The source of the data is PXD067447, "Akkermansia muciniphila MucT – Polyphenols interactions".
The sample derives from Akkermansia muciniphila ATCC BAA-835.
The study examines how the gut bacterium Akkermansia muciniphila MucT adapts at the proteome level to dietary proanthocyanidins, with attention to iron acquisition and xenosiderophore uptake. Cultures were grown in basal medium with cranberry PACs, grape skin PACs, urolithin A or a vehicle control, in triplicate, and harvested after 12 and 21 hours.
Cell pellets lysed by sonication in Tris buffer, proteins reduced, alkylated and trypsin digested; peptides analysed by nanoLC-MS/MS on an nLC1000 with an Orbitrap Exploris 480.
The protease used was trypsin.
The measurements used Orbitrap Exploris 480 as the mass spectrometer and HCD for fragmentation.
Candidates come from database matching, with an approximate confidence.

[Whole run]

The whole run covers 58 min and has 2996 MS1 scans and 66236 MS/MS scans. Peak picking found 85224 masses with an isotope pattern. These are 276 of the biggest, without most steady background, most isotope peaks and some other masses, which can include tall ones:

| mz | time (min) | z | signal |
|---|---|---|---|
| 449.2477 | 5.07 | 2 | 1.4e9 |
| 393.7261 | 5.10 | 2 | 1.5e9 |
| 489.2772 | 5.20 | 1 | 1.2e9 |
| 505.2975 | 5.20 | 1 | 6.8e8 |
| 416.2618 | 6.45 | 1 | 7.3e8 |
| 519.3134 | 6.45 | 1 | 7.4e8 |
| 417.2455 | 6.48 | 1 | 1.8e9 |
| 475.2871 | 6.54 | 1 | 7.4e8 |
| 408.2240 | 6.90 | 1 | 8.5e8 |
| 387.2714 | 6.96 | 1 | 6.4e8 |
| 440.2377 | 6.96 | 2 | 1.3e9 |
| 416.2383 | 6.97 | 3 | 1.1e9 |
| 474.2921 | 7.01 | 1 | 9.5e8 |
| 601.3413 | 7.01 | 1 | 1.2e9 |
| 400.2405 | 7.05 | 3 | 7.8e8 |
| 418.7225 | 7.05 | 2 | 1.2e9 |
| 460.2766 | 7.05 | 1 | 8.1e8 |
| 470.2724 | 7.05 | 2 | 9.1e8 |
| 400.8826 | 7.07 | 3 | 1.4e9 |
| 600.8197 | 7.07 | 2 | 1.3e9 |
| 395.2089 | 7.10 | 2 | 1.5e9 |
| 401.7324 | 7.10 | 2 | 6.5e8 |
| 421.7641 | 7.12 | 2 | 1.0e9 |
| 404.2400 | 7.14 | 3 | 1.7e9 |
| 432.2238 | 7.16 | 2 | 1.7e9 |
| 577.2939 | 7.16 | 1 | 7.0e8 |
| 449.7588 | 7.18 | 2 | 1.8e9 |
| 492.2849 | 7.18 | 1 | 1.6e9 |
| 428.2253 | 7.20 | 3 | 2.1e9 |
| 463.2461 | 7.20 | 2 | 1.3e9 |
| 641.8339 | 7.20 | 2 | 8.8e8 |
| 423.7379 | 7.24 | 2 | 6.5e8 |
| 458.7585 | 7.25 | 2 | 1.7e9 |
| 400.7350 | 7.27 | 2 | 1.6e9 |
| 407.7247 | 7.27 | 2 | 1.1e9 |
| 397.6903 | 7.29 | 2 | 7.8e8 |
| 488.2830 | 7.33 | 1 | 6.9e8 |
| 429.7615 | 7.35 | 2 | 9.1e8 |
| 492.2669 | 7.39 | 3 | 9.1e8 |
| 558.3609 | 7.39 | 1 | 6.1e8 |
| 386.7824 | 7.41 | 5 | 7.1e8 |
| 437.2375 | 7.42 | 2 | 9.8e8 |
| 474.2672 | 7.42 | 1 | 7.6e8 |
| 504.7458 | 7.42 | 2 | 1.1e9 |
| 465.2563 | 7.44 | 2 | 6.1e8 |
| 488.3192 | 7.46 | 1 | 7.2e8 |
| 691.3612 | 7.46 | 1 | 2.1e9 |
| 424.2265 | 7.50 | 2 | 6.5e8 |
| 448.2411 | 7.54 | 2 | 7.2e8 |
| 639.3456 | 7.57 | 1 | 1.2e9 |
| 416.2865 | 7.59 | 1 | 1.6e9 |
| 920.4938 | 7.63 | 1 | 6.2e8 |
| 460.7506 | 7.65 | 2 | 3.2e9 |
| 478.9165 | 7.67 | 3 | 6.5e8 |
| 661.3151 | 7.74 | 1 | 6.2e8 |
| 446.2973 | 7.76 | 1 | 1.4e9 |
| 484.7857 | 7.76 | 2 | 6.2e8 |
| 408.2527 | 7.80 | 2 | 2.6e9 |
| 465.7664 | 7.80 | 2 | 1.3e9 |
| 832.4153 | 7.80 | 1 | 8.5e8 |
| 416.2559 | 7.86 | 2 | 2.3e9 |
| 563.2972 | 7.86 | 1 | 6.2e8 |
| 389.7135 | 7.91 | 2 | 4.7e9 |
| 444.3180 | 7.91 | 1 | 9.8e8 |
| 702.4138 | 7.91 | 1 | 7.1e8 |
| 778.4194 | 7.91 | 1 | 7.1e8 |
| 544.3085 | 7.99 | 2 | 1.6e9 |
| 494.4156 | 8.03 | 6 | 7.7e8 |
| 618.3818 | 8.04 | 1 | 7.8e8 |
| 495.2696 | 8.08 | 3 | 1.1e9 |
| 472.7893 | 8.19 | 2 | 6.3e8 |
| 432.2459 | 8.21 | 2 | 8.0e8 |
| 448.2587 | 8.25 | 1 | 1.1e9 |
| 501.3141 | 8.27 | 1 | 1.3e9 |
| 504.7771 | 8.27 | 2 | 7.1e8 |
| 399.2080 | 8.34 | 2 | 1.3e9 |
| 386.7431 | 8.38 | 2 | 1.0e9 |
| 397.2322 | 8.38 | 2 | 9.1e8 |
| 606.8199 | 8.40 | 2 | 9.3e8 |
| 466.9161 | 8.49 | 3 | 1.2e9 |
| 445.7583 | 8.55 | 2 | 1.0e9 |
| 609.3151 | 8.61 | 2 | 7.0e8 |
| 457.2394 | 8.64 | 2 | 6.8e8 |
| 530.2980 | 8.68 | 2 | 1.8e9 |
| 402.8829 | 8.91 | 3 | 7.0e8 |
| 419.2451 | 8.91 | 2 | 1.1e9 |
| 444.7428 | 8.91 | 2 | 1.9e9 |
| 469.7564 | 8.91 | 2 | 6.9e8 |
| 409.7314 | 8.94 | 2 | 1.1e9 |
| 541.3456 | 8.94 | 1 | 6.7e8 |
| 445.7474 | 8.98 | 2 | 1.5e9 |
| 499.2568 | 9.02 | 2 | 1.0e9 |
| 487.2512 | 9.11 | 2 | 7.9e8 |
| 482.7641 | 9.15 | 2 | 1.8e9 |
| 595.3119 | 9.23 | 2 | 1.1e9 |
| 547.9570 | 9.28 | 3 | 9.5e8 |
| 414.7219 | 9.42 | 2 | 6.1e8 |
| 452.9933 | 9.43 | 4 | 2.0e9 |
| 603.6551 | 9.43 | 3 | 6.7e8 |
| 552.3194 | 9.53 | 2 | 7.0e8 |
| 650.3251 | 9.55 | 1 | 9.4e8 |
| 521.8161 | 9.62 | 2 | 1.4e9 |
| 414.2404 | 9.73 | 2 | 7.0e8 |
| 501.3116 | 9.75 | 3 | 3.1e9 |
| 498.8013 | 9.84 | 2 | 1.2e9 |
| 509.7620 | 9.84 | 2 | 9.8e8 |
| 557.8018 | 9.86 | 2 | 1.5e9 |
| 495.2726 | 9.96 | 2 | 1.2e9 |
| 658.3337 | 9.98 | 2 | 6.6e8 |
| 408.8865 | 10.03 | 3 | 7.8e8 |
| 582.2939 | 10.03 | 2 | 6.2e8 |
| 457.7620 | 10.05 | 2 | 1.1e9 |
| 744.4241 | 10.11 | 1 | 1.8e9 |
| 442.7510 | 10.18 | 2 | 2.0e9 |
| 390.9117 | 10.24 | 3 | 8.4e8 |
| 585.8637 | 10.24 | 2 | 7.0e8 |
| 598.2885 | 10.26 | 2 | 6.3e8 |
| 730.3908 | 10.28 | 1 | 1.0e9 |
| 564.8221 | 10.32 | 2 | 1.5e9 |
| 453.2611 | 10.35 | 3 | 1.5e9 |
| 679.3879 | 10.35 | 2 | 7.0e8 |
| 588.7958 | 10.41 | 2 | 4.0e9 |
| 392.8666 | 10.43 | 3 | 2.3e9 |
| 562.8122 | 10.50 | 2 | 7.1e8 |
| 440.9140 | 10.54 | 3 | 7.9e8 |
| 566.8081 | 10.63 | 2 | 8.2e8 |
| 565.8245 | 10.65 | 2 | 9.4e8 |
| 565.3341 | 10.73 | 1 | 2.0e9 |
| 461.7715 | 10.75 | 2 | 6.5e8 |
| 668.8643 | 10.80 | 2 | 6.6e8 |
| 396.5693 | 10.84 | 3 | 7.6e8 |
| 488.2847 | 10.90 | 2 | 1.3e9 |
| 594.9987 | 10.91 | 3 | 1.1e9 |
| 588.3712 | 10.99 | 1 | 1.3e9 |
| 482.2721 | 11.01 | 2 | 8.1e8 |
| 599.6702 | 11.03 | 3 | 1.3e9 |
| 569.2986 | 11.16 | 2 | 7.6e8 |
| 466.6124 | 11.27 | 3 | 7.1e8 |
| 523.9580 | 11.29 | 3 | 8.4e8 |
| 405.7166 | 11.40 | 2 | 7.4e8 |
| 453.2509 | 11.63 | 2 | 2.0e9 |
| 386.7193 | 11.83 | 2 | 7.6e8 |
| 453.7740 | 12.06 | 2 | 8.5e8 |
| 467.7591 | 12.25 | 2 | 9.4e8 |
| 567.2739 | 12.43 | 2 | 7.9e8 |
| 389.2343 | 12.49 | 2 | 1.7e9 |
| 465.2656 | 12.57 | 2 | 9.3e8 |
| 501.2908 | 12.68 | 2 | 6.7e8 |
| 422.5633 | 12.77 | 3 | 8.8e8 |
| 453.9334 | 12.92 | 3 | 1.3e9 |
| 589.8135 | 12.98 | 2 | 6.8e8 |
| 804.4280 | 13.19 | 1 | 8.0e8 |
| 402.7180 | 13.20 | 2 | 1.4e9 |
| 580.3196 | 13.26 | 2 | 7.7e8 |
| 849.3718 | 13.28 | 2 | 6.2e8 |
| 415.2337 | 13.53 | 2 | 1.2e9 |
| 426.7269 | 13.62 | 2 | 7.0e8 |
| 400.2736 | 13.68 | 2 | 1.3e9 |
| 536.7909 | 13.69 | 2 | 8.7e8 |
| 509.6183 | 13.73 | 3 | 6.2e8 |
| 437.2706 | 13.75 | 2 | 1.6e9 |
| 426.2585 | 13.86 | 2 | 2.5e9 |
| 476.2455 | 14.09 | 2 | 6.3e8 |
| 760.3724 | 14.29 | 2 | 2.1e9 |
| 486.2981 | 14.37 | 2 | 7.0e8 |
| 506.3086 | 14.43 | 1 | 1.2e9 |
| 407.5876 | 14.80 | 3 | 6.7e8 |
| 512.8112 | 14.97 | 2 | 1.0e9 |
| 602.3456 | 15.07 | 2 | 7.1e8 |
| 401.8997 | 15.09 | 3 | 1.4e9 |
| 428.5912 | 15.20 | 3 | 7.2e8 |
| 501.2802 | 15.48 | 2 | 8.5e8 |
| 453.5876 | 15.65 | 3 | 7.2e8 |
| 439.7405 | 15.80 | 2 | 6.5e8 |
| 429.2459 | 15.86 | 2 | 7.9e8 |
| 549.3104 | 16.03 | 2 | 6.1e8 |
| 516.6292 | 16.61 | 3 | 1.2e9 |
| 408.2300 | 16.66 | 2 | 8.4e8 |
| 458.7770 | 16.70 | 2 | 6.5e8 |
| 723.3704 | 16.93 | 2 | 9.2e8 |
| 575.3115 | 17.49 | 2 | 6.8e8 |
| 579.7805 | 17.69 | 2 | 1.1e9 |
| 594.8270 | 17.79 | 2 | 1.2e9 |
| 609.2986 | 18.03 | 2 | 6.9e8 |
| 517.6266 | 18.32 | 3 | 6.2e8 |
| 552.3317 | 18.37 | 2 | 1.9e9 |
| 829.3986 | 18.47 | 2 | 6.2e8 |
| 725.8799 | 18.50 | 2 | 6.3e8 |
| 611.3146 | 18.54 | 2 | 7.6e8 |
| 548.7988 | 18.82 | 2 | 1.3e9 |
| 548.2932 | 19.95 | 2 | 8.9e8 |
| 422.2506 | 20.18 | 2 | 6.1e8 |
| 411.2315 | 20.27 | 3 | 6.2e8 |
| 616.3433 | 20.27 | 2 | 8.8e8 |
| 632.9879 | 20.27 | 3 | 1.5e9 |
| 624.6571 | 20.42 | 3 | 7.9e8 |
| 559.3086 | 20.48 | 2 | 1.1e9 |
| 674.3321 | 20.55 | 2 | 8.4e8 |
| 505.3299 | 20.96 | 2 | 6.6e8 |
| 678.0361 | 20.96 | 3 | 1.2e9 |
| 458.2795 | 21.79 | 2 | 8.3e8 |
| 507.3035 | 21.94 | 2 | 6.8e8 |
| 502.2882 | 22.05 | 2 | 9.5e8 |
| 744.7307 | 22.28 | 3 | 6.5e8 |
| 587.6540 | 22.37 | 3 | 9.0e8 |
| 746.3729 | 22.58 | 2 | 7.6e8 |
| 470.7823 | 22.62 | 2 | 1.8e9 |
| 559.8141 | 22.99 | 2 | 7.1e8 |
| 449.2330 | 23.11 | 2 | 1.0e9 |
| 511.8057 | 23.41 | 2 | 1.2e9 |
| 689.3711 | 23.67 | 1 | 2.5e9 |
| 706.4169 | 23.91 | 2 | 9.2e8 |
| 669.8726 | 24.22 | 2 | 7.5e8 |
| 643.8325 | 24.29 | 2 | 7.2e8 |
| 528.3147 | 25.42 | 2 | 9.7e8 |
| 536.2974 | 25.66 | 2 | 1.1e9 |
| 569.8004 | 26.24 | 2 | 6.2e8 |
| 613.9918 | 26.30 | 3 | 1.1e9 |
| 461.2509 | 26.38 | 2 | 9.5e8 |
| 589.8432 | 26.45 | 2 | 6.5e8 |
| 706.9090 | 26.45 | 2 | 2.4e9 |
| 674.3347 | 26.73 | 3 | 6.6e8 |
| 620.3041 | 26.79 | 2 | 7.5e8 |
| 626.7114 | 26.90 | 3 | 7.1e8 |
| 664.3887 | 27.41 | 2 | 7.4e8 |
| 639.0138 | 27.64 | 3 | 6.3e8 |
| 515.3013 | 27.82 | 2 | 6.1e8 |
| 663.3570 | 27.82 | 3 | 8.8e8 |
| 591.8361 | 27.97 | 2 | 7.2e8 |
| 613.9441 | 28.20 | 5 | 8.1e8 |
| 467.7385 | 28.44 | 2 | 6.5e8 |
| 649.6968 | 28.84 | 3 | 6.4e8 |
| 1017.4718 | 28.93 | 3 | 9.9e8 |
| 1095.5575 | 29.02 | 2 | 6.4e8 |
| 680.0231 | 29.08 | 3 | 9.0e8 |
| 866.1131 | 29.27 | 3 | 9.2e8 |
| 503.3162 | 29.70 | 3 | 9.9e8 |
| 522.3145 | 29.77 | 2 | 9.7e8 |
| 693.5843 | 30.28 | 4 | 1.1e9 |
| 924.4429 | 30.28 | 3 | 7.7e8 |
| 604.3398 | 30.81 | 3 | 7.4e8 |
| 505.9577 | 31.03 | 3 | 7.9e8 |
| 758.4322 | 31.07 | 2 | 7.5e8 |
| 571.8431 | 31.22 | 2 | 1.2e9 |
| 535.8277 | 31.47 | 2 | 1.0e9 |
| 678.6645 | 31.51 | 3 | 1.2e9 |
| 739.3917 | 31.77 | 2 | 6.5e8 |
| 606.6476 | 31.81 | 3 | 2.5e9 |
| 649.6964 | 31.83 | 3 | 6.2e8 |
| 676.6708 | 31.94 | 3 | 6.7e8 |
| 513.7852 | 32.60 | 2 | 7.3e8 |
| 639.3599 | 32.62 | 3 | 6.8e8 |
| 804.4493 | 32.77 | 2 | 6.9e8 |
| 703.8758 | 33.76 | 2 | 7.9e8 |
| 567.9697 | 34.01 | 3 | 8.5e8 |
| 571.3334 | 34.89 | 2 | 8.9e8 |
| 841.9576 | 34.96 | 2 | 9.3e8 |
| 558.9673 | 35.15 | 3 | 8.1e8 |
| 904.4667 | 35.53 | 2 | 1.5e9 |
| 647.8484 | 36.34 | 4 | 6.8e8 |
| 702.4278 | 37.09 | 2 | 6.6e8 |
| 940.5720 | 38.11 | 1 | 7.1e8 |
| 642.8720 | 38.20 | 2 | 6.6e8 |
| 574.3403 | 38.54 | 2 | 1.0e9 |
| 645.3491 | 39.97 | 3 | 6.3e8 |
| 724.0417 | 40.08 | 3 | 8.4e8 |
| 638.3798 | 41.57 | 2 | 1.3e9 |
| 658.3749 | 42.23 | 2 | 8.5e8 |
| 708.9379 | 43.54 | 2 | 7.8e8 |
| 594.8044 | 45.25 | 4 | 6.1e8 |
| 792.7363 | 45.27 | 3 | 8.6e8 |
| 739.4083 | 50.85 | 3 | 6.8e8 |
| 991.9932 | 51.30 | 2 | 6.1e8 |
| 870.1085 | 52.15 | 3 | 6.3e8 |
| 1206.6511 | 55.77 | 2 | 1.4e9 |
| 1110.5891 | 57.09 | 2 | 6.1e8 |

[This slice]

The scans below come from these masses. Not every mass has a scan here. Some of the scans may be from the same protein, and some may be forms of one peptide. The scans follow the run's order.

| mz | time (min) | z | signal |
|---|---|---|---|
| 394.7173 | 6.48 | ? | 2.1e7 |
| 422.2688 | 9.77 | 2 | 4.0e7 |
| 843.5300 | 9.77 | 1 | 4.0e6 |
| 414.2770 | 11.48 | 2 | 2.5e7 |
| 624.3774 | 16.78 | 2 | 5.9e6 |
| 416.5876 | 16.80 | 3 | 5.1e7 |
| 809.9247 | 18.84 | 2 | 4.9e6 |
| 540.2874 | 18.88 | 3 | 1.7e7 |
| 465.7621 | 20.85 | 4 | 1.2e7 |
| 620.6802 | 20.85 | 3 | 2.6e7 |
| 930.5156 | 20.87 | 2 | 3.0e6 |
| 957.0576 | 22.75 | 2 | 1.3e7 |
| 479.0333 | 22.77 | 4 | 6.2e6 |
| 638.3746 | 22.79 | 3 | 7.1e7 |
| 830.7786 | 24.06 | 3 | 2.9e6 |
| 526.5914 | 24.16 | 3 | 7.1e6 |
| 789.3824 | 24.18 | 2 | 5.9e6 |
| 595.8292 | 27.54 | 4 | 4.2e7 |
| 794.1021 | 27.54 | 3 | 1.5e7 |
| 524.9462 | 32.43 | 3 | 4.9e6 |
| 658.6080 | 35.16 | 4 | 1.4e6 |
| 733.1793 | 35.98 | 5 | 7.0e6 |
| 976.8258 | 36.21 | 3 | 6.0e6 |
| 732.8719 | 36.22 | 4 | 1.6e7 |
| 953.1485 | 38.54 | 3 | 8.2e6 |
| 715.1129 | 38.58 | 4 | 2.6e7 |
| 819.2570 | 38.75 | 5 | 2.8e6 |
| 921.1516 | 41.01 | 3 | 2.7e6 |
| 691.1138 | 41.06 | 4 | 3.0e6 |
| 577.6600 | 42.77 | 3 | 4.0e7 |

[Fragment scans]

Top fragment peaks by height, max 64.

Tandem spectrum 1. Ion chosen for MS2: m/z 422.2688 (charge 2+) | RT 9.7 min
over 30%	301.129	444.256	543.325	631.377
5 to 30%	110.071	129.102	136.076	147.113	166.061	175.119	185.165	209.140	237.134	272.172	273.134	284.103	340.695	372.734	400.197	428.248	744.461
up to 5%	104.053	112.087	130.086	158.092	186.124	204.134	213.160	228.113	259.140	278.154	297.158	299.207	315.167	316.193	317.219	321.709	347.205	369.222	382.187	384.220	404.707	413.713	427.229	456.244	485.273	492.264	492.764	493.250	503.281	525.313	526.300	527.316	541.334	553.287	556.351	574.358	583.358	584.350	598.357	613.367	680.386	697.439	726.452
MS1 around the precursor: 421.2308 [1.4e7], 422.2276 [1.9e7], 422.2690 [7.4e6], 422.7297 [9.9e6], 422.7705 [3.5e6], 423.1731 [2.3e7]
Possible peptides: {"VLGKELGK": "confident"}
Assignments:
129.102: y(1)-18
130.086: y(1)-17
147.113: y(1)
185.165: a(2)
186.124: y(2)-18
204.134: y(2)
213.160: b(2)
299.207: y(3)-18
315.167: int. GKE
316.193: y(6)(2+)
317.219: y(3)
372.734: y(7)(2+)
428.248: y(4)-18
527.316: b(5)
574.358: y(5)
613.367: y(6)-18
631.377: y(6)
726.452: y(7)-18
744.461: y(7)
Likely interfering peptide: YHVPATR (2+), giving y(1) 175.119, b(2) 301.129, y(3) 347.205, b(3) 400.197, y(4) 444.256, y(5) 543.325, y(6) 680.386

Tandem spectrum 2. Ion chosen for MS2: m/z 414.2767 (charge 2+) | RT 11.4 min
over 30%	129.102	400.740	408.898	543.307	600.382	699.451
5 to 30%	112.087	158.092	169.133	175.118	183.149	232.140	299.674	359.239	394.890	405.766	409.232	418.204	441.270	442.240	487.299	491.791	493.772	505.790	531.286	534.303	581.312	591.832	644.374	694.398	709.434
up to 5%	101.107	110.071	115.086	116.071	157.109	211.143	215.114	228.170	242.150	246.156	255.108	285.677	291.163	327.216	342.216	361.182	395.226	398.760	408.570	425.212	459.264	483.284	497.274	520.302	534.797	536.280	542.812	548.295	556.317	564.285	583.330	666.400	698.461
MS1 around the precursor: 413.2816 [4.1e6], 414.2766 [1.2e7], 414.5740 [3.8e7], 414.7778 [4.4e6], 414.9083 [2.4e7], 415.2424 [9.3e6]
Possible peptides: {"KVLQLAR": "confident"}
Assignments:
101.107: a(1)
112.087: immonium R-17
157.109: y(1)-18
158.092: y(1)-17
175.118: y(1)
211.143: b(2)-17
228.170: b(2)
246.156: y(2)
342.216: y(3)-17
359.239: y(3)
405.766: parent-17(2+)
487.299: y(4)
600.382: y(5)
699.451: y(6)
Likely interfering peptide: RVADRLIGEGR (3+), giving y(2) 232.140, b(3) 327.216, y(3) 361.182, y(4) 418.204, b(4) 442.240, y(5) 531.286, y(6) 644.374

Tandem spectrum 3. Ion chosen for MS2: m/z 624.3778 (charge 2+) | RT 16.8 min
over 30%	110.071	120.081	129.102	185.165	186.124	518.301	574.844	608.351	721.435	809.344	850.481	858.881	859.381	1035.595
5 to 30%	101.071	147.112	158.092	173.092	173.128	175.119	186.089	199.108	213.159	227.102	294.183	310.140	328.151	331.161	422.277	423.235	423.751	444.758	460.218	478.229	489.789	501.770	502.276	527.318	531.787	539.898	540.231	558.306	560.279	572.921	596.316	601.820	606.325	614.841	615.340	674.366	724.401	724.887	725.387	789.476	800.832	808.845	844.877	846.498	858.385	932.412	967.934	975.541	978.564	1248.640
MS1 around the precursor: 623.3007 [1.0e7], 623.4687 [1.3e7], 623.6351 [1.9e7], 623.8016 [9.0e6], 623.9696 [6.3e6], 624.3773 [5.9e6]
Relative to scan 1, this peptide measures about 404.22 Da heavier. The peaks in common include that scan's b(2) and b(5). Shifted by that mass, divided by the ion's charge: that scan's y(2) to 608.351 (y(5) here), y(3) to 721.435 (y(6) here), y(5) to 978.564 (y(8) here), y(6) to 1035.595 (y(9) here), y(6)(2+) to 518.301 (y(9)(2+) here).
Possible peptides: {"VLGKELGKFTR": "confident"}
Assignments:
120.081: immonium F
158.092: y(1)-17
175.119: y(1)
185.165: a(2)
186.124: int. GK
213.159: b(2)
423.235: y(3)
489.789: y(8)(2+)
518.301: y(9)(2+)
527.318: b(5)
574.844: y(10)(2+)
608.351: y(5)
721.435: y(6)
850.481: y(7)
978.564: y(8)
1035.595: y(9)

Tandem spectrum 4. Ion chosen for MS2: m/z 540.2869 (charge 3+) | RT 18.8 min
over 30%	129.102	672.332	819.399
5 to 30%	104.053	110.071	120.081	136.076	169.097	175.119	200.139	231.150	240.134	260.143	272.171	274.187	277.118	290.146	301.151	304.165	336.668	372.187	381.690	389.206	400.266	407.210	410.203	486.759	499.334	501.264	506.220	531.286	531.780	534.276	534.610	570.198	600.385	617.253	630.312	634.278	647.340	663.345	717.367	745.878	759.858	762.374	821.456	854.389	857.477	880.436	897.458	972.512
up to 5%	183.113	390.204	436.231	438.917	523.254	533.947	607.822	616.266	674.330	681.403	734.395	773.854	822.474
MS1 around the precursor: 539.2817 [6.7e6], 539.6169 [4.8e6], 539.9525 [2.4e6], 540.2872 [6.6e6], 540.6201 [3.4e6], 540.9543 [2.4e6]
Possible peptides: {"KFELEPIKQSEDR": "confident"}
Assignments:
120.081: immonium F
175.119: y(1)
290.146: y(2)
381.690: y(6)(2+)
390.204: int. FEL
486.759: y(8)(2+)
506.220: y(4)
534.610: parent-17(3+)
607.822: y(10)(2+)
616.266: y(5)-18
617.253: y(5)-17
630.312: b(5)-17
634.278: y(5)
647.340: b(5)
663.345: y(11)-18(2+)
745.878: y(12)(2+)
762.374: y(6)
857.477: b(7)
972.512: y(8)

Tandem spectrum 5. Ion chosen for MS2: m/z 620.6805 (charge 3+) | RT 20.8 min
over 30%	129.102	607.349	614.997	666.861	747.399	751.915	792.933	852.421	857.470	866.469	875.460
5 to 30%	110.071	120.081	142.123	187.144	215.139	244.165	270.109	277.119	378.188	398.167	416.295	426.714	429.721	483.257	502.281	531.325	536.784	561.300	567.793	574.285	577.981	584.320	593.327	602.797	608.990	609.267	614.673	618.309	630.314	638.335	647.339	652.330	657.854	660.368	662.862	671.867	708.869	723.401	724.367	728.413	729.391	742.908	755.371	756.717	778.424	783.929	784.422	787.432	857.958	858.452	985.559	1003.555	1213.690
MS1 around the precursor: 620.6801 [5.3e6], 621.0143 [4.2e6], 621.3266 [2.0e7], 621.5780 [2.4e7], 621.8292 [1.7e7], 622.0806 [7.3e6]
Relative to scan 4, this peptide measures about 241.18 Da heavier. Recurring here: that scan's b(5) and b(7). Shifted by that mass: scan 4's y(1) to 416.295 (y(3) here), y(2) to 531.325 (y(4) here), y(4) to 747.399 (y(6) here), y(5) to 875.460 (y(7) here), y(6) to 1003.555 (y(8) here).
Possible peptides: {"KFELEPIKQSEDRLK": "confident"}
Assignments:
120.081: immonium F
129.102: y(1)-18
277.119: int. FE
416.295: y(3)
429.721: y(7)-17(2+)
502.281: y(8)(2+)
531.325: y(4)
577.981: y(14)(3+)
607.349: y(10)(2+)
614.673: parent-18(3+)
614.997: parent-17(3+)
630.314: b(5)-17
647.339: b(5)
660.368: y(5)
662.862: y(11)-18(2+)
671.867: y(11)(2+)
728.413: y(12)(2+)
729.391: y(6)-18
747.399: y(6)
783.929: y(13)-18(2+)
784.422: y(13)-17(2+)
792.933: y(13)(2+)
857.470: b(7)
857.958: y(14)-17(2+)
858.452: y(14)-17(2+)+i
866.469: y(14)(2+)
875.460: y(7)
1003.555: y(8)
1213.690: y(10)

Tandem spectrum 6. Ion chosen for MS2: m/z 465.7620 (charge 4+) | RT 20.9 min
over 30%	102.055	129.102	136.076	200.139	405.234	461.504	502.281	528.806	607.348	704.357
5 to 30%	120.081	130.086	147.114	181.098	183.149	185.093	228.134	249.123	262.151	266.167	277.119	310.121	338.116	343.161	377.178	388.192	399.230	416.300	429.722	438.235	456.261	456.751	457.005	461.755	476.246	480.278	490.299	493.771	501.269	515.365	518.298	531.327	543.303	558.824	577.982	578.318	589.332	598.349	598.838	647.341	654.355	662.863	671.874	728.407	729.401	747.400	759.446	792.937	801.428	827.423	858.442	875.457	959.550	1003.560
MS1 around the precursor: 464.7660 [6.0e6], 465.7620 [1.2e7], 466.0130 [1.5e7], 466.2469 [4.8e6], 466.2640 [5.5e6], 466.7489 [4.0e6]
The same neutral mass as scan 5, at another charge and at about the same time. The peaks in common include that scan's y(7), y(8), y(8)(2+), y(10)(2+), y(11)(2+), y(12)(2+), y(13)(2+) and y(14)(3+).
Possible peptides: {"KFELEPIKQSEDRLK": "confident"}
Assignments:
102.055: immonium E
120.081: immonium F
129.102: y(1)-18
130.086: y(1)-17
147.114: y(1)
200.139: y(3)-17(2+)
249.123: int. FE-28
266.167: y(4)(2+)
277.119: int. FE
388.192: b(3)-17
405.234: y(10)(3+)
416.300: y(3)
429.722: y(7)-17(2+)
438.235: y(7)(2+)
461.504: parent-17(4+)
461.755: parent-17(4+)+i
493.771: y(8)-17(2+)
501.269: b(4)-17
502.281: y(8)(2+)
518.298: b(4)
531.327: y(4)
558.824: y(9)(2+)
577.982: y(14)(3+)
578.318: y(14)(3+)+i
598.349: y(10)-18(2+)
598.838: y(10)-17(2+)
607.348: y(10)(2+)
647.341: b(5)
662.863: y(11)-18(2+)
671.874: y(11)(2+)
728.407: y(12)(2+)
729.401: y(6)-18
747.400: y(6)
792.937: y(13)(2+)
858.442: y(7)-17
875.457: y(7)
1003.560: y(8)
Likely interfering peptide: NLDLVDSR (2+), giving b(2) 228.134, y(2) 262.151, b(3) 343.161, y(3) 377.178, y(4) 476.246, y(5) 589.332, y(6) 704.357

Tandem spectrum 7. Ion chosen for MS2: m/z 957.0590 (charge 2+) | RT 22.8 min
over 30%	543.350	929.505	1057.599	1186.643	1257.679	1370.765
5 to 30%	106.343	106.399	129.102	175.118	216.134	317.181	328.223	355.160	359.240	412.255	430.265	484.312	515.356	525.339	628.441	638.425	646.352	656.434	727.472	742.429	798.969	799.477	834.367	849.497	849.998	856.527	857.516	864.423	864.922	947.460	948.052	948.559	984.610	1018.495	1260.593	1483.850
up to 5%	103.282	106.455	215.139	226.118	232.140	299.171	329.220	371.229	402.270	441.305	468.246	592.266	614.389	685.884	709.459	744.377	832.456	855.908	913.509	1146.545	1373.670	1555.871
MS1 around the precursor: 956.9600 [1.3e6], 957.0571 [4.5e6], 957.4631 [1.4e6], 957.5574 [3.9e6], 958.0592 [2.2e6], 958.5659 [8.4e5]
Possible peptides: {"SKTLIIAEKPSVATDLAR": "confident"}
Assignments:
175.118: y(1)
215.139: int. TL
216.134: b(2)
299.171: b(3)-18
317.181: b(3)
328.223: int. TLI
359.240: y(3)
402.270: a(4)
412.255: b(4)-18
430.265: b(4)
441.305: int. TLII
515.356: a(5)
525.339: b(5)-18
543.350: b(5)
628.441: a(6)
638.425: b(6)-18
646.352: y(6)
656.434: b(6)
685.884: y(13)(2+)
709.459: b(7)-18
727.472: b(7)
742.429: y(14)(2+)
798.969: y(15)(2+)
799.477: y(15)(2+)+i
832.456: y(8)
849.497: y(16)(2+)
849.998: y(16)(2+)+i
929.505: y(9)
948.052: parent-18(2+)
948.559: parent-18(2+)+i
984.610: b(9)
1057.599: y(10)
1186.643: y(11)
1257.679: y(12)
1370.765: y(13)
1483.850: y(14)
Likely interfering peptide: NAPQEINQAINQSASDGR (2+), giving y(2) 232.140, y(6) 592.266, y(8) 834.367, y(9) 947.460, y(10) 1018.495, y(11) 1146.545, y(12) 1260.593, y(13) 1373.670

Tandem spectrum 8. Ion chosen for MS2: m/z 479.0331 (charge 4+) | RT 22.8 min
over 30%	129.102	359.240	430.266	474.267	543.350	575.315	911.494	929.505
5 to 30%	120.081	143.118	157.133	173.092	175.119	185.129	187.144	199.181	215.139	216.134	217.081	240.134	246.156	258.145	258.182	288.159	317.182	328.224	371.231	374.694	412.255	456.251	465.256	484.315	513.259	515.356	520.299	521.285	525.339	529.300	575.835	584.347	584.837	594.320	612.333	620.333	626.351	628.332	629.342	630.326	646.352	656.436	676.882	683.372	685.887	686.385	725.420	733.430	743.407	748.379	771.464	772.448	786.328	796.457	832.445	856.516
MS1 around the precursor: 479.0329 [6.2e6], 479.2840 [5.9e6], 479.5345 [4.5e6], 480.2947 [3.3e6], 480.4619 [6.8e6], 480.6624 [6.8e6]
Same neutral mass as scan 7, at another charge and at about the same time. Shared peaks include scan 7's b(5), b(6), y(1), y(3), y(6), y(8), y(9) and y(13)(2+).
Possible peptides: {"SKTLIIAEKPSVATDLAR": "confident"}
Assignments:
157.133: int. IA-28
173.092: int. AT
175.119: y(1)
185.129: int. IA
187.144: int. TL-28
215.139: int. TL
216.134: b(2)
217.081: int. TD
240.134: int. EK-18
246.156: y(2)
258.145: int. EK
288.159: y(5)(2+)
317.182: b(3)
328.224: int. TLI
359.240: y(3)
412.255: b(4)-18
430.266: b(4)
465.256: y(9)(2+)
474.267: y(4)
515.356: a(5)
520.299: y(10)-18(2+)
525.339: b(5)-18
529.300: y(10)(2+)
543.350: b(5)
575.315: y(5)
620.333: y(12)-18(2+)
629.342: y(12)(2+)
646.352: y(6)
656.436: b(6)
676.882: y(13)-18(2+)
685.887: y(13)(2+)
686.385: y(13)(2+)+i
832.445: y(8)
856.516: b(8)
911.494: y(9)-18
929.505: y(9)

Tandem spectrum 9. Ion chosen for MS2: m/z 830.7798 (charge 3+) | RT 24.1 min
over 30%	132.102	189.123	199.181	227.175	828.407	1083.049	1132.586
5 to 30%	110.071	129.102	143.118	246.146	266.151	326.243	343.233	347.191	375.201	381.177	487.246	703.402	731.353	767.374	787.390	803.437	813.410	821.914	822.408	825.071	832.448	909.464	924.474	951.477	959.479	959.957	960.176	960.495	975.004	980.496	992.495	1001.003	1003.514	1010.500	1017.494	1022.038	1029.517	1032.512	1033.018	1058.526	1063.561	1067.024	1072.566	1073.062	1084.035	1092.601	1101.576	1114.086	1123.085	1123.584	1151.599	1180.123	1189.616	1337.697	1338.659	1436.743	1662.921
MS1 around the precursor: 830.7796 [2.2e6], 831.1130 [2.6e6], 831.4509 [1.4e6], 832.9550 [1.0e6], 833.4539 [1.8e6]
Possible peptides: {"LLVTDTPRPVNKAEQPPADTTGGI": "confident"}
Assignments:
132.102: y(1)
189.123: y(2)
199.181: a(2)
227.175: b(2)
246.146: y(3)
266.151: int. PPA
326.243: b(3)
347.191: y(4)
381.177: int. PPAD
703.402: b(13)(2+)
731.353: y(8)
828.407: y(9)
924.474: y(18)(2+)
975.004: y(19)(2+)
1022.038: b(19)(2+)
1032.512: y(20)(2+)
1033.018: y(20)(2+)+i
1063.561: b(20)-18(2+)
1072.566: b(20)(2+)
1073.062: b(20)(2+)+i
1083.049: y(21)(2+)
1114.086: b(21)-18(2+)
1123.085: b(21)(2+)
1123.584: y(22)-18(2+)
1132.586: y(22)(2+)
1151.599: b(22)(2+)
1180.123: b(23)(2+)
1662.921: b(15)

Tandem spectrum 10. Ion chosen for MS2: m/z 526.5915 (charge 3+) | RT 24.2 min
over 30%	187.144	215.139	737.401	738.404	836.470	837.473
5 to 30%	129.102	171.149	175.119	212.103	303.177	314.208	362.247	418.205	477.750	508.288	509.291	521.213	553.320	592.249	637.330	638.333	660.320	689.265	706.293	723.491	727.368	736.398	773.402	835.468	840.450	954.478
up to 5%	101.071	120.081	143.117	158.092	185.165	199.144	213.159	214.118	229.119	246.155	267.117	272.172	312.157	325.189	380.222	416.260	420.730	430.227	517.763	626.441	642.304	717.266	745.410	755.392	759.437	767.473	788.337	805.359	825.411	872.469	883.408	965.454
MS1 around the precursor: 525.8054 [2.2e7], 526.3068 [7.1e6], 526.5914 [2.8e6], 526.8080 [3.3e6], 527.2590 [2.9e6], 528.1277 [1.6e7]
Possible peptides: {"SKDVTEIVNACDAGR": "confident"}
Assignments:
158.092: y(1)-17
175.119: y(1)
303.177: y(3)
418.205: y(4)
430.227: b(4)
521.213: y(5)
592.249: y(6)
642.304: b(6)-18
660.320: b(6)
689.265: y(7)-17
706.293: y(7)
745.410: a(7)
755.392: b(7)-18
773.402: b(7)
788.337: y(8)-17
805.359: y(8)
872.469: b(8)
Likely interfering peptide: TIVVEYVAR (2+), giving b(2) 215.139, y(2) 246.155, b(3) 314.208, y(4) 508.288, y(5) 637.330, y(6) 736.398, y(7) 835.468

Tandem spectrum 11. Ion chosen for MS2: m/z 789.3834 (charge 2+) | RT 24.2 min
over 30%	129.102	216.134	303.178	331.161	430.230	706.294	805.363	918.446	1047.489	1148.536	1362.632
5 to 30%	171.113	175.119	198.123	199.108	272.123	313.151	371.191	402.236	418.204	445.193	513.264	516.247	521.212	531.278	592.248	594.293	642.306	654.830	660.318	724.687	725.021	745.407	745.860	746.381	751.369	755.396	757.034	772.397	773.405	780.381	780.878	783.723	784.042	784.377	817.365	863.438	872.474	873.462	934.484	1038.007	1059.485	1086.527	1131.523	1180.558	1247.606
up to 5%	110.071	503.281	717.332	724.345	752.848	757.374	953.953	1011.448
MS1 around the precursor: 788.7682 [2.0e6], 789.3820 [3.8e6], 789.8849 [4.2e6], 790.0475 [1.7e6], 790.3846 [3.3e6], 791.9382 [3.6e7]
The same neutral mass as scan 10, in a different charge state and at about the same time. Recurring here: scan 10's b(8), y(1), y(3), y(4), y(5), y(6), y(7) and y(8).
Possible peptides: {"SKDVTEIVNACDAGR": "confident"}
Assignments:
175.119: y(1)
198.123: b(2)-18
199.108: b(2)-17
216.134: b(2)
303.178: y(3)
313.151: b(3)-18
331.161: b(3)
402.236: a(4)
418.204: y(4)
430.230: b(4)
445.193: int. DVTE
503.281: a(5)
513.264: b(5)-18
521.212: y(5)
531.278: b(5)
592.248: y(6)
642.306: b(6)-18
660.318: b(6)
706.294: y(7)
745.407: a(7)
745.860: y(14)(2+)
755.396: b(7)-18
773.405: b(7)
780.381: parent-18(2+)
780.878: parent-17(2+)
805.363: y(8)
872.474: b(8)
918.446: y(9)
1047.489: y(10)
1148.536: y(11)
1247.606: y(12)
1362.632: y(13)

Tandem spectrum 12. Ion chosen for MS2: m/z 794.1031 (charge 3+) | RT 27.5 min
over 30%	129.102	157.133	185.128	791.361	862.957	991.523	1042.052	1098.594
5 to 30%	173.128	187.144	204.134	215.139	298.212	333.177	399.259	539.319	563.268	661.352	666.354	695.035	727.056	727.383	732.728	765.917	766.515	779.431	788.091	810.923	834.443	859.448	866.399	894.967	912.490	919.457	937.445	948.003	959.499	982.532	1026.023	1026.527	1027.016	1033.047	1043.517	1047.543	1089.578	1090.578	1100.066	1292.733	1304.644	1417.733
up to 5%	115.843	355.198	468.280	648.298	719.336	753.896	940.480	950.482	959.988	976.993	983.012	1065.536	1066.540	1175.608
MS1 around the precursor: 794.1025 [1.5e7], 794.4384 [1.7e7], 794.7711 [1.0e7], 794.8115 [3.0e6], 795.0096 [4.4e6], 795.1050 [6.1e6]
Possible peptides: {"AIITSAVGHLLEQKKPMTEEGK": "confident"}
Assignments:
129.102: y(1)-18
157.133: a(2)
185.128: b(2)
187.144: int. IT-28
204.134: y(2)
215.139: int. IT
298.212: b(3)
333.177: y(3)
399.259: b(4)
468.280: b(5)-18
539.319: b(6)-18
563.268: y(5)
695.035: y(19)(3+)
732.728: y(20)(3+)
765.917: y(13)(2+)
788.091: parent-18(3+)
791.361: y(7)
834.443: y(14)(2+)
862.957: y(15)(2+)
912.490: y(16)(2+)
919.457: y(8)
948.003: y(17)(2+)
983.012: y(18)-17(2+)
991.523: y(18)(2+)
1033.047: y(19)-18(2+)
1042.052: y(19)(2+)
1047.543: y(9)
1089.578: y(20)-18(2+)
1098.594: y(20)(2+)
1175.608: y(10)
1304.644: y(11)
1417.733: y(12)

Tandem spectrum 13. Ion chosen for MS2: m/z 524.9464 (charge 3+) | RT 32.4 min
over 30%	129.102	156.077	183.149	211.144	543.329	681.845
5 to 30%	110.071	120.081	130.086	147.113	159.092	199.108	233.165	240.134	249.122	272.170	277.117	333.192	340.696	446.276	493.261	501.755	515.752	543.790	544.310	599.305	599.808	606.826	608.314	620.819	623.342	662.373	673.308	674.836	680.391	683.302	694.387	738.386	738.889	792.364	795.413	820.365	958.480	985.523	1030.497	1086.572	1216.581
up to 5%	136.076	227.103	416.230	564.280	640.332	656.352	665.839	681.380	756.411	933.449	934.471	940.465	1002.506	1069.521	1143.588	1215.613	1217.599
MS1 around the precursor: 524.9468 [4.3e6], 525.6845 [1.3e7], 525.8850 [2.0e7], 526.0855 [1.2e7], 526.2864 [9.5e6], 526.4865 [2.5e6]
Possible peptides: unassigned

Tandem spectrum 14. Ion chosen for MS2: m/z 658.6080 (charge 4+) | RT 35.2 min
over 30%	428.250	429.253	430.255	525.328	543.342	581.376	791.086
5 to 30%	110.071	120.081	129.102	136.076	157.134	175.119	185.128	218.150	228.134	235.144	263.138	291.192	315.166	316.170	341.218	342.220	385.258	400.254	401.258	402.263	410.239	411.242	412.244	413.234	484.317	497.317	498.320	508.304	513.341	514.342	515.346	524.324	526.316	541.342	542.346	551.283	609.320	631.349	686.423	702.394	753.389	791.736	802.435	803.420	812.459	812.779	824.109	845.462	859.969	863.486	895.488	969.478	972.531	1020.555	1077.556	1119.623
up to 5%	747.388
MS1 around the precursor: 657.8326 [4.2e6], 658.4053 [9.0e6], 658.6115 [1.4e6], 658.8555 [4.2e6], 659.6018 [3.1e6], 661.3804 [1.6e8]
Possible peptides: {"KPMTEEGKSLPWKFDYLPVIPR": "fairly confident"}
Assignments:
120.081: immonium F
136.076: immonium Y
175.119: y(1)
291.192: y(5)(2+)
385.258: y(3)
551.283: b(10)(2+)
581.376: y(5)
969.478: b(16)(2+)
1119.623: y(9)

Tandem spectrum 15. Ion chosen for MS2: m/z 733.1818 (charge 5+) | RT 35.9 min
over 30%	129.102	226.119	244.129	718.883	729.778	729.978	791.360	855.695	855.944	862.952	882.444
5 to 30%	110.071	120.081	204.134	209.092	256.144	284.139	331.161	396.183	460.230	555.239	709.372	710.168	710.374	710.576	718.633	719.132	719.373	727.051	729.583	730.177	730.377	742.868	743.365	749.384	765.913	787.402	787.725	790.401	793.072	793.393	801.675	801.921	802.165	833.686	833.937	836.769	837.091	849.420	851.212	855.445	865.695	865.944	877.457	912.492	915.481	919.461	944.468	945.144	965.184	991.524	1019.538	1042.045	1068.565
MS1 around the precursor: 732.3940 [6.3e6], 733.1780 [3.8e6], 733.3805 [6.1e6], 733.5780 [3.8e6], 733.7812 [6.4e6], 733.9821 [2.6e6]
Compared with scan 12, this peptide measures about 1281.59 Da heavier. Recurring here: scan 12's y(2), y(7), y(8), y(13)(2+), y(15)(2+), y(16)(2+), y(18)(2+) and y(19)(2+).
Possible peptides: {"DKSGAFYQNDRAIITSAVGHLLEQKKPMTEEGK": "fairly confident"}
Assignments:
110.071: immonium H
120.081: immonium F
129.102: y(1)-18
204.134: y(2)
226.119: b(2)-18
244.129: b(2)
331.161: b(3)
396.183: y(7)(2+)
460.230: y(8)(2+)
709.372: y(12)(2+)
729.583: parent-18(5+)
729.778: parent-17(5+)
729.978: parent-17(5+)+i
730.177: parent-17(5+)+2i
730.377: parent-17(5+)+3i
765.913: y(13)(2+)
790.401: b(14)(2+)
791.360: y(7)
862.952: y(15)(2+)
912.492: y(16)(2+)
919.461: y(8)
965.184: y(26)(3+)
991.524: y(18)(2+)
1019.538: y(27)(3+)
1042.045: y(19)(2+)
1068.565: y(28)(3+)

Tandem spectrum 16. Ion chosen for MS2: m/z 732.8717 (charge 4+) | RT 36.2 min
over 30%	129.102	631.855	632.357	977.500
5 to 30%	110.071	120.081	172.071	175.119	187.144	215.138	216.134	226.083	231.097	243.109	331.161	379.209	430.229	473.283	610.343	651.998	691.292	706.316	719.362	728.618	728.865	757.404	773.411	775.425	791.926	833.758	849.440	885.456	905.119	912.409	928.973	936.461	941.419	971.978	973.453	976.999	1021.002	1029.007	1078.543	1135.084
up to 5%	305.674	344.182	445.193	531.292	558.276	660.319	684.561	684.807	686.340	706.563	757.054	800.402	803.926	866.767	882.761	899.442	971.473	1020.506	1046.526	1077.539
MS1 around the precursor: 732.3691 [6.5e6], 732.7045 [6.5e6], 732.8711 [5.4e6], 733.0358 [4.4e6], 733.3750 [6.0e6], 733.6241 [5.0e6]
Relative to scan 10, this peptide measures about 1350.71 Da heavier. The peaks in common include scan 10's b(4), b(6), b(7) and y(1).
Possible peptides: {"SKDVTEIVNAC(+71.04)DAGREGELIFHNLAR": "fairly confident"}
Assignments:
110.071: immonium H
120.081: immonium F
175.119: y(1)
216.134: b(2)
305.674: y(5)(2+)
331.161: b(3)
344.182: int. TEI
379.209: y(6)(2+)
430.229: b(4)
445.193: int. DVTE
473.283: y(4)
610.343: y(5)
660.319: b(6)
686.340: y(18)(3+)
719.362: y(19)(3+)
728.618: parent-17(4+)
728.865: parent-17(4+)+i
757.054: y(20)(3+)
757.404: y(6)
773.411: b(7)
791.926: y(14)(2+)
833.758: y(22)(3+)
849.440: y(15)(2+)
866.767: y(23)(3+)
905.119: y(24)(3+)
936.461: y(16)(2+)
971.978: y(17)(2+)
973.453: b(18)(2+)
1021.002: b(19)-18(2+)
1029.007: y(18)(2+)
1077.539: b(20)-18(2+)
1078.543: y(19)(2+)
1135.084: y(20)(2+)

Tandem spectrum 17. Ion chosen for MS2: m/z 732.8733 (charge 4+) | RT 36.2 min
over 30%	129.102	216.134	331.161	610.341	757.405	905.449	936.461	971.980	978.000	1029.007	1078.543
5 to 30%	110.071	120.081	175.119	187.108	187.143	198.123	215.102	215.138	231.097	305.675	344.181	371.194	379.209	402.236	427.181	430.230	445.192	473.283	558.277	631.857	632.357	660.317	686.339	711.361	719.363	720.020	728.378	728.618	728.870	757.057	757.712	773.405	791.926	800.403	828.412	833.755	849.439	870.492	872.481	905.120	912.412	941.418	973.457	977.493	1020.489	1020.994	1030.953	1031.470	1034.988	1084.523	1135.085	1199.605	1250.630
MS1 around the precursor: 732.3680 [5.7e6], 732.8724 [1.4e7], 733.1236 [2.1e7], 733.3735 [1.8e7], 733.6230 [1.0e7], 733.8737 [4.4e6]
Same precursor as scan 16 and at about the same time. Shared peaks include scan 16's y(18)(2+), y(18)(3+), y(19)(2+), y(19)(3+), y(20)(2+), y(20)(3+), y(22)(3+) and y(24)(3+).
Possible peptides: {"SKDVTEIVNAC(+71.04)DAGREGELIFHNLAR": "fairly confident"}
Assignments:
110.071: immonium H
120.081: immonium F
175.119: y(1)
187.108: int. DV-28
198.123: b(2)-18
215.102: int. DV
216.134: b(2)
231.097: int. TE
305.675: y(5)(2+)
331.161: b(3)
344.181: int. TEI
379.209: y(6)(2+)
402.236: a(4)
430.230: b(4)
445.192: int. DVTE
473.283: y(4)
610.341: y(5)
660.317: b(6)
686.339: y(18)(3+)
719.363: y(19)(3+)
728.378: parent-18(4+)
728.618: parent-17(4+)
728.870: parent-17(4+)+i
757.057: y(20)(3+)
757.405: y(6)
773.405: b(7)
791.926: y(14)(2+)
833.755: y(22)(3+)
849.439: y(15)(2+)
870.492: y(7)
872.481: b(8)
905.120: y(24)(3+)
905.449: y(24)(3+)+i
936.461: y(16)(2+)
971.980: y(17)(2+)
973.457: b(18)(2+)
1020.489: y(18)-17(2+)
1020.994: b(19)-18(2+)
1029.007: y(18)(2+)
1078.543: y(19)(2+)
1135.085: y(20)(2+)
1199.605: y(21)(2+)

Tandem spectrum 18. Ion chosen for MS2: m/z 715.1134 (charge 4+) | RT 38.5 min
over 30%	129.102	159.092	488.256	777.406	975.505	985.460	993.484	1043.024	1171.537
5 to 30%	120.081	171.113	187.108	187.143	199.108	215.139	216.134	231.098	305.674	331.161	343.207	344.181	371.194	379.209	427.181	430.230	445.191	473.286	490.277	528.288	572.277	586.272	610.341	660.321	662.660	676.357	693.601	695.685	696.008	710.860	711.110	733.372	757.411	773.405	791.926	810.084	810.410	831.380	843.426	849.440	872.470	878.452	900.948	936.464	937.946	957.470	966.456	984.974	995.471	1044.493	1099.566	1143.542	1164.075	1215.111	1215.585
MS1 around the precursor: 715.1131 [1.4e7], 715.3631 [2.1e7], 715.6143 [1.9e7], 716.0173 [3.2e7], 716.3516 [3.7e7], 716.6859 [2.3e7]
Compared with scan 16, this peptide measures about 71.03 Da lighter. The peaks in common include scan 16's b(7), y(4), y(5), y(5)(2+), y(6), y(6)(2+), y(14)(2+) and y(15)(2+). Shifted by that mass, divided by the ion's charge: scan 16's b(18)(2+) to 937.946, y(16)(2+) to 900.948, y(17)(2+) to 936.464, y(18)(2+) to 993.484, y(18)(3+) to 662.660.
Possible peptides: {"SKDVTEIVNACDAGREGELIFHNLAR": "confident"}
Assignments:
120.081: immonium F
199.108: b(2)-17
216.134: b(2)
231.098: int. TE
305.674: y(5)(2+)
331.161: b(3)
344.181: int. TEI
379.209: y(6)(2+)
430.230: b(4)
445.191: int. DVTE
473.286: y(4)
528.288: y(14)(3+)
572.277: b(11)-17(2+)
610.341: y(5)
660.321: b(6)
662.660: y(18)(3+)
695.685: y(19)(3+)
710.860: parent-17(4+)
711.110: parent-17(4+)+i
733.372: y(20)(3+)
757.411: y(6)
773.405: b(7)
791.926: y(14)(2+)
810.084: y(22)(3+)
849.440: y(15)(2+)
872.470: b(8)
900.948: y(16)(2+)
936.464: y(17)(2+)
937.946: b(18)(2+)
984.974: y(18)-17(2+)
985.460: b(19)-18(2+)
993.484: y(18)(2+)
1043.024: y(19)(2+)
1099.566: y(20)(2+)
1143.542: b(11)-17
1164.075: y(21)(2+)
Likely interfering peptide: TLDERTDPGWPTTWFAPR (3+), giving b(2) 215.139, y(3) 343.207, y(4) 490.277, y(5) 676.357, y(6) 777.406, b(7) 831.380, y(7) 878.452, y(8) 975.505, b(10) 1171.537

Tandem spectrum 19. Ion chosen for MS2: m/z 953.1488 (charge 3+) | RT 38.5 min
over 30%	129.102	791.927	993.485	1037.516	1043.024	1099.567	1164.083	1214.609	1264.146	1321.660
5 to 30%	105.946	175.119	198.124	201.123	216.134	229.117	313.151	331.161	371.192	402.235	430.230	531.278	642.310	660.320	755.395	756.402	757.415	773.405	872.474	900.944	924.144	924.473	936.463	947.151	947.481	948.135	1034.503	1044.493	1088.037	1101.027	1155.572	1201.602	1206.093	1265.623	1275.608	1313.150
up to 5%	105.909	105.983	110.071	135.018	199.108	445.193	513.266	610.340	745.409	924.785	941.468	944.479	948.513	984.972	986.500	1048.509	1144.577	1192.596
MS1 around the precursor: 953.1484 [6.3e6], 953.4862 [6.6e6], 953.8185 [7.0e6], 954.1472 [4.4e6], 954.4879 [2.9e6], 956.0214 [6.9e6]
The same neutral mass as scan 18, at another charge and at about the same time. The peaks in common include scan 18's y(6), y(14)(2+), y(16)(2+), y(17)(2+), y(18)(2+), y(19)(2+), y(20)(2+) and y(21)(2+).
Possible peptides: {"SKDVTEIVNACDAGREGELIFHNLAR": "confident"}
Assignments:
110.071: immonium H
175.119: y(1)
198.124: b(2)-18
199.108: b(2)-17
201.123: int. VT
216.134: b(2)
313.151: b(3)-18
331.161: b(3)
402.235: a(4)
430.230: b(4)
445.193: int. DVTE
513.266: b(5)-18
531.278: b(5)
610.340: y(5)
642.310: b(6)-18
660.320: b(6)
745.409: a(7)
755.395: b(7)-18
756.402: y(13)(2+)
757.415: y(6)
773.405: b(7)
791.927: y(14)(2+)
872.474: b(8)
900.944: y(16)(2+)
924.144: y(25)(3+)
924.473: y(25)(3+)+i
936.463: y(17)(2+)
947.151: parent-18(3+)
947.481: parent-17(3+)
984.972: y(18)-17(2+)
993.485: y(18)(2+)
1034.503: y(19)-17(2+)
1043.024: y(19)(2+)
1099.567: y(20)(2+)
1155.572: y(21)-17(2+)
1164.083: y(21)(2+)
1206.093: y(22)-17(2+)
1214.609: y(22)(2+)
1264.146: y(23)(2+)
1313.150: y(24)-17(2+)
1321.660: y(24)(2+)

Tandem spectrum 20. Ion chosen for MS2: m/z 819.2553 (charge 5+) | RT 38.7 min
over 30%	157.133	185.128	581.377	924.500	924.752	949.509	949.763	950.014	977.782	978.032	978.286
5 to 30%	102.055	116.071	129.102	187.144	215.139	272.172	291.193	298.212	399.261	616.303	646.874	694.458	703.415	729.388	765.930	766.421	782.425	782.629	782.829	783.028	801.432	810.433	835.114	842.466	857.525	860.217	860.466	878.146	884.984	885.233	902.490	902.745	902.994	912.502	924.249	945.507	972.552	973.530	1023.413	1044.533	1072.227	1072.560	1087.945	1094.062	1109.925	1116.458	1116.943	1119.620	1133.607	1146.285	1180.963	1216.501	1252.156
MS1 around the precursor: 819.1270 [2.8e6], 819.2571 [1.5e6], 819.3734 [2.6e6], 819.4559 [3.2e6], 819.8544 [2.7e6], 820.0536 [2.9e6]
Against scan 14, this peptide measures about 1460.84 Da heavier. Recurring here: that scan's y(5), y(5)(2+) and y(9).
Possible peptides: {"AIITSAVGHLLEQKKPMTEEGKSLPWKFDYLPVIPR": "fairly confident"}
Assignments:
102.055: immonium E
157.133: a(2)
185.128: b(2)
272.172: y(2)
291.193: y(5)(2+)
298.212: b(3)
399.261: b(4)
581.377: y(5)
694.458: y(6)
765.930: y(12)(2+)
782.425: y(34)(5+)
782.629: y(34)(5+)+i
782.829: y(34)(5+)+2i
783.028: y(34)(5+)+3i
835.114: y(21)(3+)
857.525: y(7)
972.552: y(8)
1119.620: y(9)
1133.607: b(30)(3+)
1146.285: y(29)(3+)
1252.156: y(21)(2+)

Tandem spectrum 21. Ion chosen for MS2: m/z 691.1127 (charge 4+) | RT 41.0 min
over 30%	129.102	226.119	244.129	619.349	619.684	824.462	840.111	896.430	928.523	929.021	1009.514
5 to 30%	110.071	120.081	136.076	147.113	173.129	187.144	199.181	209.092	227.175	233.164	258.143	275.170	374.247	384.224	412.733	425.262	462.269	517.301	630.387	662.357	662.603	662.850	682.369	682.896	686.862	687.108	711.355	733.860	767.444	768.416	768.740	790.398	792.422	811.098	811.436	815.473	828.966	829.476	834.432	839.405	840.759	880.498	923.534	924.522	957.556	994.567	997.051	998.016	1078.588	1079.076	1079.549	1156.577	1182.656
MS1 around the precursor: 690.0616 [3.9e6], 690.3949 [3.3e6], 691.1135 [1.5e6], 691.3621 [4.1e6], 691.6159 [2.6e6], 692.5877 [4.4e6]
Against scan 15, this peptide measures about 900.45 Da lighter. Recurring here: scan 15's b(2) and b(14)(2+). Shifted by that mass, divided by the ion's charge: that scan's y(15)(2+) to 412.733 (y(7)(2+) here), y(16)(2+) to 462.269 (y(8)(2+) here), y(28)(3+) to 768.416 (y(20)(3+) here).
Possible peptides: {"DKSGAFYQNDRAIITSAVGHLLEQK": "confident"}
Assignments:
110.071: immonium H
120.081: immonium F
129.102: y(1)-18
136.076: immonium Y
147.113: y(1)
226.119: b(2)-18
244.129: b(2)
258.143: y(2)-17
275.170: y(2)
384.224: y(6)(2+)
412.733: y(7)(2+)
462.269: y(8)(2+)
517.301: y(4)
630.387: y(5)
662.357: y(24)(4+)
662.603: y(24)(4+)+i
662.850: y(24)(4+)+2i
686.862: parent-17(4+)
687.108: parent-17(4+)+i
711.355: b(20)(3+)
733.860: b(13)(2+)
767.444: y(6)
768.416: y(20)(3+)
790.398: b(14)(2+)
811.098: y(22)(3+)
811.436: y(22)(3+)+i
824.462: y(7)
840.111: y(23)(3+)
923.534: y(8)
994.567: y(9)
997.051: y(18)(2+)
998.016: b(19)(2+)
1078.588: y(19)(2+)
1182.656: y(11)

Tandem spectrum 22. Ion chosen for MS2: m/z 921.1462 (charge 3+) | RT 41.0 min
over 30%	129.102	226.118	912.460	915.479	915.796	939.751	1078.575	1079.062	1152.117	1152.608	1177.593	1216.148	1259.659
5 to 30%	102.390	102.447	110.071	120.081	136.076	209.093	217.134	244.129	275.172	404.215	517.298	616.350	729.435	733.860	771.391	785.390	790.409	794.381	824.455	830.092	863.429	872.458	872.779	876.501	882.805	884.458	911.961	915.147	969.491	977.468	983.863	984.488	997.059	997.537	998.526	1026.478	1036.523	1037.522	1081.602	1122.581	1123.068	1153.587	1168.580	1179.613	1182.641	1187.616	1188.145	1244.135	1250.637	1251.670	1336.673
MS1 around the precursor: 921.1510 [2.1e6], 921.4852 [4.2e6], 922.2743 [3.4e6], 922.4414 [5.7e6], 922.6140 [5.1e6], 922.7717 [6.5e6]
Same neutral mass as scan 21, in a different charge state and at about the same time. Recurring here: that scan's b(13)(2+), b(14)(2+), y(2), y(4), y(7), y(11), y(18)(2+) and y(19)(2+).
Possible peptides: {"DKSGAFYQNDRAIITSAVGHLLEQK": "confident"}
Assignments:
110.071: immonium H
120.081: immonium F
129.102: y(1)-18
136.076: immonium Y
226.118: b(2)-18
244.129: b(2)
275.172: y(2)
404.215: y(3)
517.298: y(4)
733.860: b(13)(2+)
790.409: b(14)(2+)
824.455: y(7)
882.805: y(24)(3+)
915.147: parent-18(3+)
915.479: parent-17(3+)
969.491: b(18)(2+)
997.059: y(18)(2+)
1078.575: y(19)(2+)
1081.602: y(10)
1123.068: b(21)(2+)
1152.117: y(20)(2+)
1179.613: b(22)(2+)
1182.641: y(11)
1187.616: y(21)(2+)
1216.148: y(22)(2+)
1244.135: b(23)(2+)
1250.637: y(23)-18(2+)
1259.659: y(23)(2+)

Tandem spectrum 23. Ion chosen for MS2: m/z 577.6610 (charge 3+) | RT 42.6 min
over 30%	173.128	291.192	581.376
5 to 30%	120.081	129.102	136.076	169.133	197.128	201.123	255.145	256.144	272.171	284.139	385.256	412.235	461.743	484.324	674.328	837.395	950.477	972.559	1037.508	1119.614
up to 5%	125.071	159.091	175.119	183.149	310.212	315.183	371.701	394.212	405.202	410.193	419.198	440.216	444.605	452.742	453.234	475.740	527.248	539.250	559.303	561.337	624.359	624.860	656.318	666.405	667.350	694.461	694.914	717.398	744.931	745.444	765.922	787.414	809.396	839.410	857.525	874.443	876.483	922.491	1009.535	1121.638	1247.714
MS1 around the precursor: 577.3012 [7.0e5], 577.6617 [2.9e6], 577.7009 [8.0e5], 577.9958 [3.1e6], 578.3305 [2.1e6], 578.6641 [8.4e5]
Compared with scan 14, the neutral mass is about 900.44 Da lighter. Shared peaks include scan 14's y(1), y(3), y(5), y(5)(2+) and y(9).
Possible peptides: {"SLPWKFDYLPVIPR": "confident"}
Assignments:
120.081: immonium F
136.076: immonium Y
159.091: immonium W
169.133: int. PV-28
173.128: a(2)
175.119: y(1)
197.128: int. PV
201.123: b(2)
255.145: y(2)-17
256.144: int. PW-28
272.171: y(2)
284.139: int. PW
291.192: y(5)(2+)
310.212: int. LPV
315.183: int. WK
371.701: b(6)-17(2+)
385.256: y(3)
412.235: int. PWK
484.324: y(4)
539.250: int. FDYL
559.303: int. PWKF
581.376: y(5)
624.359: y(10)(2+)
624.860: y(10)(2+)+i
674.328: int. PWKFD
694.461: y(6)
717.398: y(11)(2+)
765.922: y(12)(2+)
837.395: int. PWKFDY
857.525: y(7)
874.443: b(7)
972.559: y(8)
1037.508: b(8)
1119.614: y(9)
1247.714: y(10)

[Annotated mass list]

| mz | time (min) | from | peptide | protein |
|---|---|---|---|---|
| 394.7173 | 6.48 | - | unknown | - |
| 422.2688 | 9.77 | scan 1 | VLGKELGK | DNA topoisomerase (B2UQJ6) |
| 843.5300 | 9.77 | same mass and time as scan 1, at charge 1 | VLGKELGK | DNA topoisomerase (B2UQJ6) |
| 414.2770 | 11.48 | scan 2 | KVLQLAR | DNA topoisomerase (B2UQJ6) |
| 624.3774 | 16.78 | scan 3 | VLGKELGKFTR | DNA topoisomerase (B2UQJ6) |
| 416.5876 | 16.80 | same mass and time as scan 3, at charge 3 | VLGKELGKFTR | DNA topoisomerase (B2UQJ6) |
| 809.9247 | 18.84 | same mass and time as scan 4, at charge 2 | KFELEPIKQSEDR | DNA topoisomerase (B2UQJ6) |
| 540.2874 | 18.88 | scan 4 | KFELEPIKQSEDR | DNA topoisomerase (B2UQJ6) |
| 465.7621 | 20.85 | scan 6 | KFELEPIKQSEDRLK | DNA topoisomerase (B2UQJ6) |
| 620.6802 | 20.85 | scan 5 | KFELEPIKQSEDRLK | DNA topoisomerase (B2UQJ6) |
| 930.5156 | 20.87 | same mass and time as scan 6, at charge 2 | KFELEPIKQSEDRLK | DNA topoisomerase (B2UQJ6) |
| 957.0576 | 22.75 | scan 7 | SKTLIIAEKPSVATDLAR | DNA topoisomerase (B2UQJ6) |
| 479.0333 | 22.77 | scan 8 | SKTLIIAEKPSVATDLAR | DNA topoisomerase (B2UQJ6) |
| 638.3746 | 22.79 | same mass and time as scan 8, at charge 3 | SKTLIIAEKPSVATDLAR | DNA topoisomerase (B2UQJ6) |
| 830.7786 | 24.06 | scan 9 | LLVTDTPRPVNKAEQPPADTTGGI | tilS |
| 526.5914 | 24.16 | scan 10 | SKDVTEIVNACDAGR | DNA topoisomerase (B2UQJ6) |
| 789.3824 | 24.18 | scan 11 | SKDVTEIVNACDAGR | DNA topoisomerase (B2UQJ6) |
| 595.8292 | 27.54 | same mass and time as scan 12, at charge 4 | AIITSAVGHLLEQKKPMTEEGK | DNA topoisomerase (B2UQJ6) |
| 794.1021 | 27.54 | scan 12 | AIITSAVGHLLEQKKPMTEEGK | DNA topoisomerase (B2UQJ6) |
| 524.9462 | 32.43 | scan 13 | unknown | - |
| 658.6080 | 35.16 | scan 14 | KPMTEEGKSLPWKFDYLPVIPR | DNA topoisomerase (B2UQJ6) |
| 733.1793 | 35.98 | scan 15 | DKSGAFYQNDRAIITSAVGHLLEQKKPMTEEGK | DNA topoisomerase (B2UQJ6) |
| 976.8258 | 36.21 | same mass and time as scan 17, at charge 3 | SKDVTEIVNAC(+71.04)DAGREGELIFHNLAR | DNA topoisomerase (B2UQJ6) |
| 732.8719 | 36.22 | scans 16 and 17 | SKDVTEIVNAC(+71.04)DAGREGELIFHNLAR | DNA topoisomerase (B2UQJ6) |
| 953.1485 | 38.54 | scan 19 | SKDVTEIVNACDAGREGELIFHNLAR | DNA topoisomerase (B2UQJ6) |
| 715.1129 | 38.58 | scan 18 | SKDVTEIVNACDAGREGELIFHNLAR | DNA topoisomerase (B2UQJ6) |
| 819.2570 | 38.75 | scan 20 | AIITSAVGHLLEQKKPMTEEGKSLPWKFDYLPVIPR | DNA topoisomerase (B2UQJ6) |
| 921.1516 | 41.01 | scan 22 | DKSGAFYQNDRAIITSAVGHLLEQK | DNA topoisomerase (B2UQJ6) |
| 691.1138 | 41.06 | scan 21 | DKSGAFYQNDRAIITSAVGHLLEQK | DNA topoisomerase (B2UQJ6) |
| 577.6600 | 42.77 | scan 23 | SLPWKFDYLPVIPR | DNA topoisomerase (B2UQJ6) |

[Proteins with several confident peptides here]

- Scans 1, 2, 3, 4, 5, 6, 7, 8, 10, 11, 12, 14, 15, 16, 17, 18, 19, 20, 21, 22 and 23: 14 peptides of DNA topoisomerase (Amuc_0898, B2UQJ6). These scans cover residues 2-125 of its 869 residues.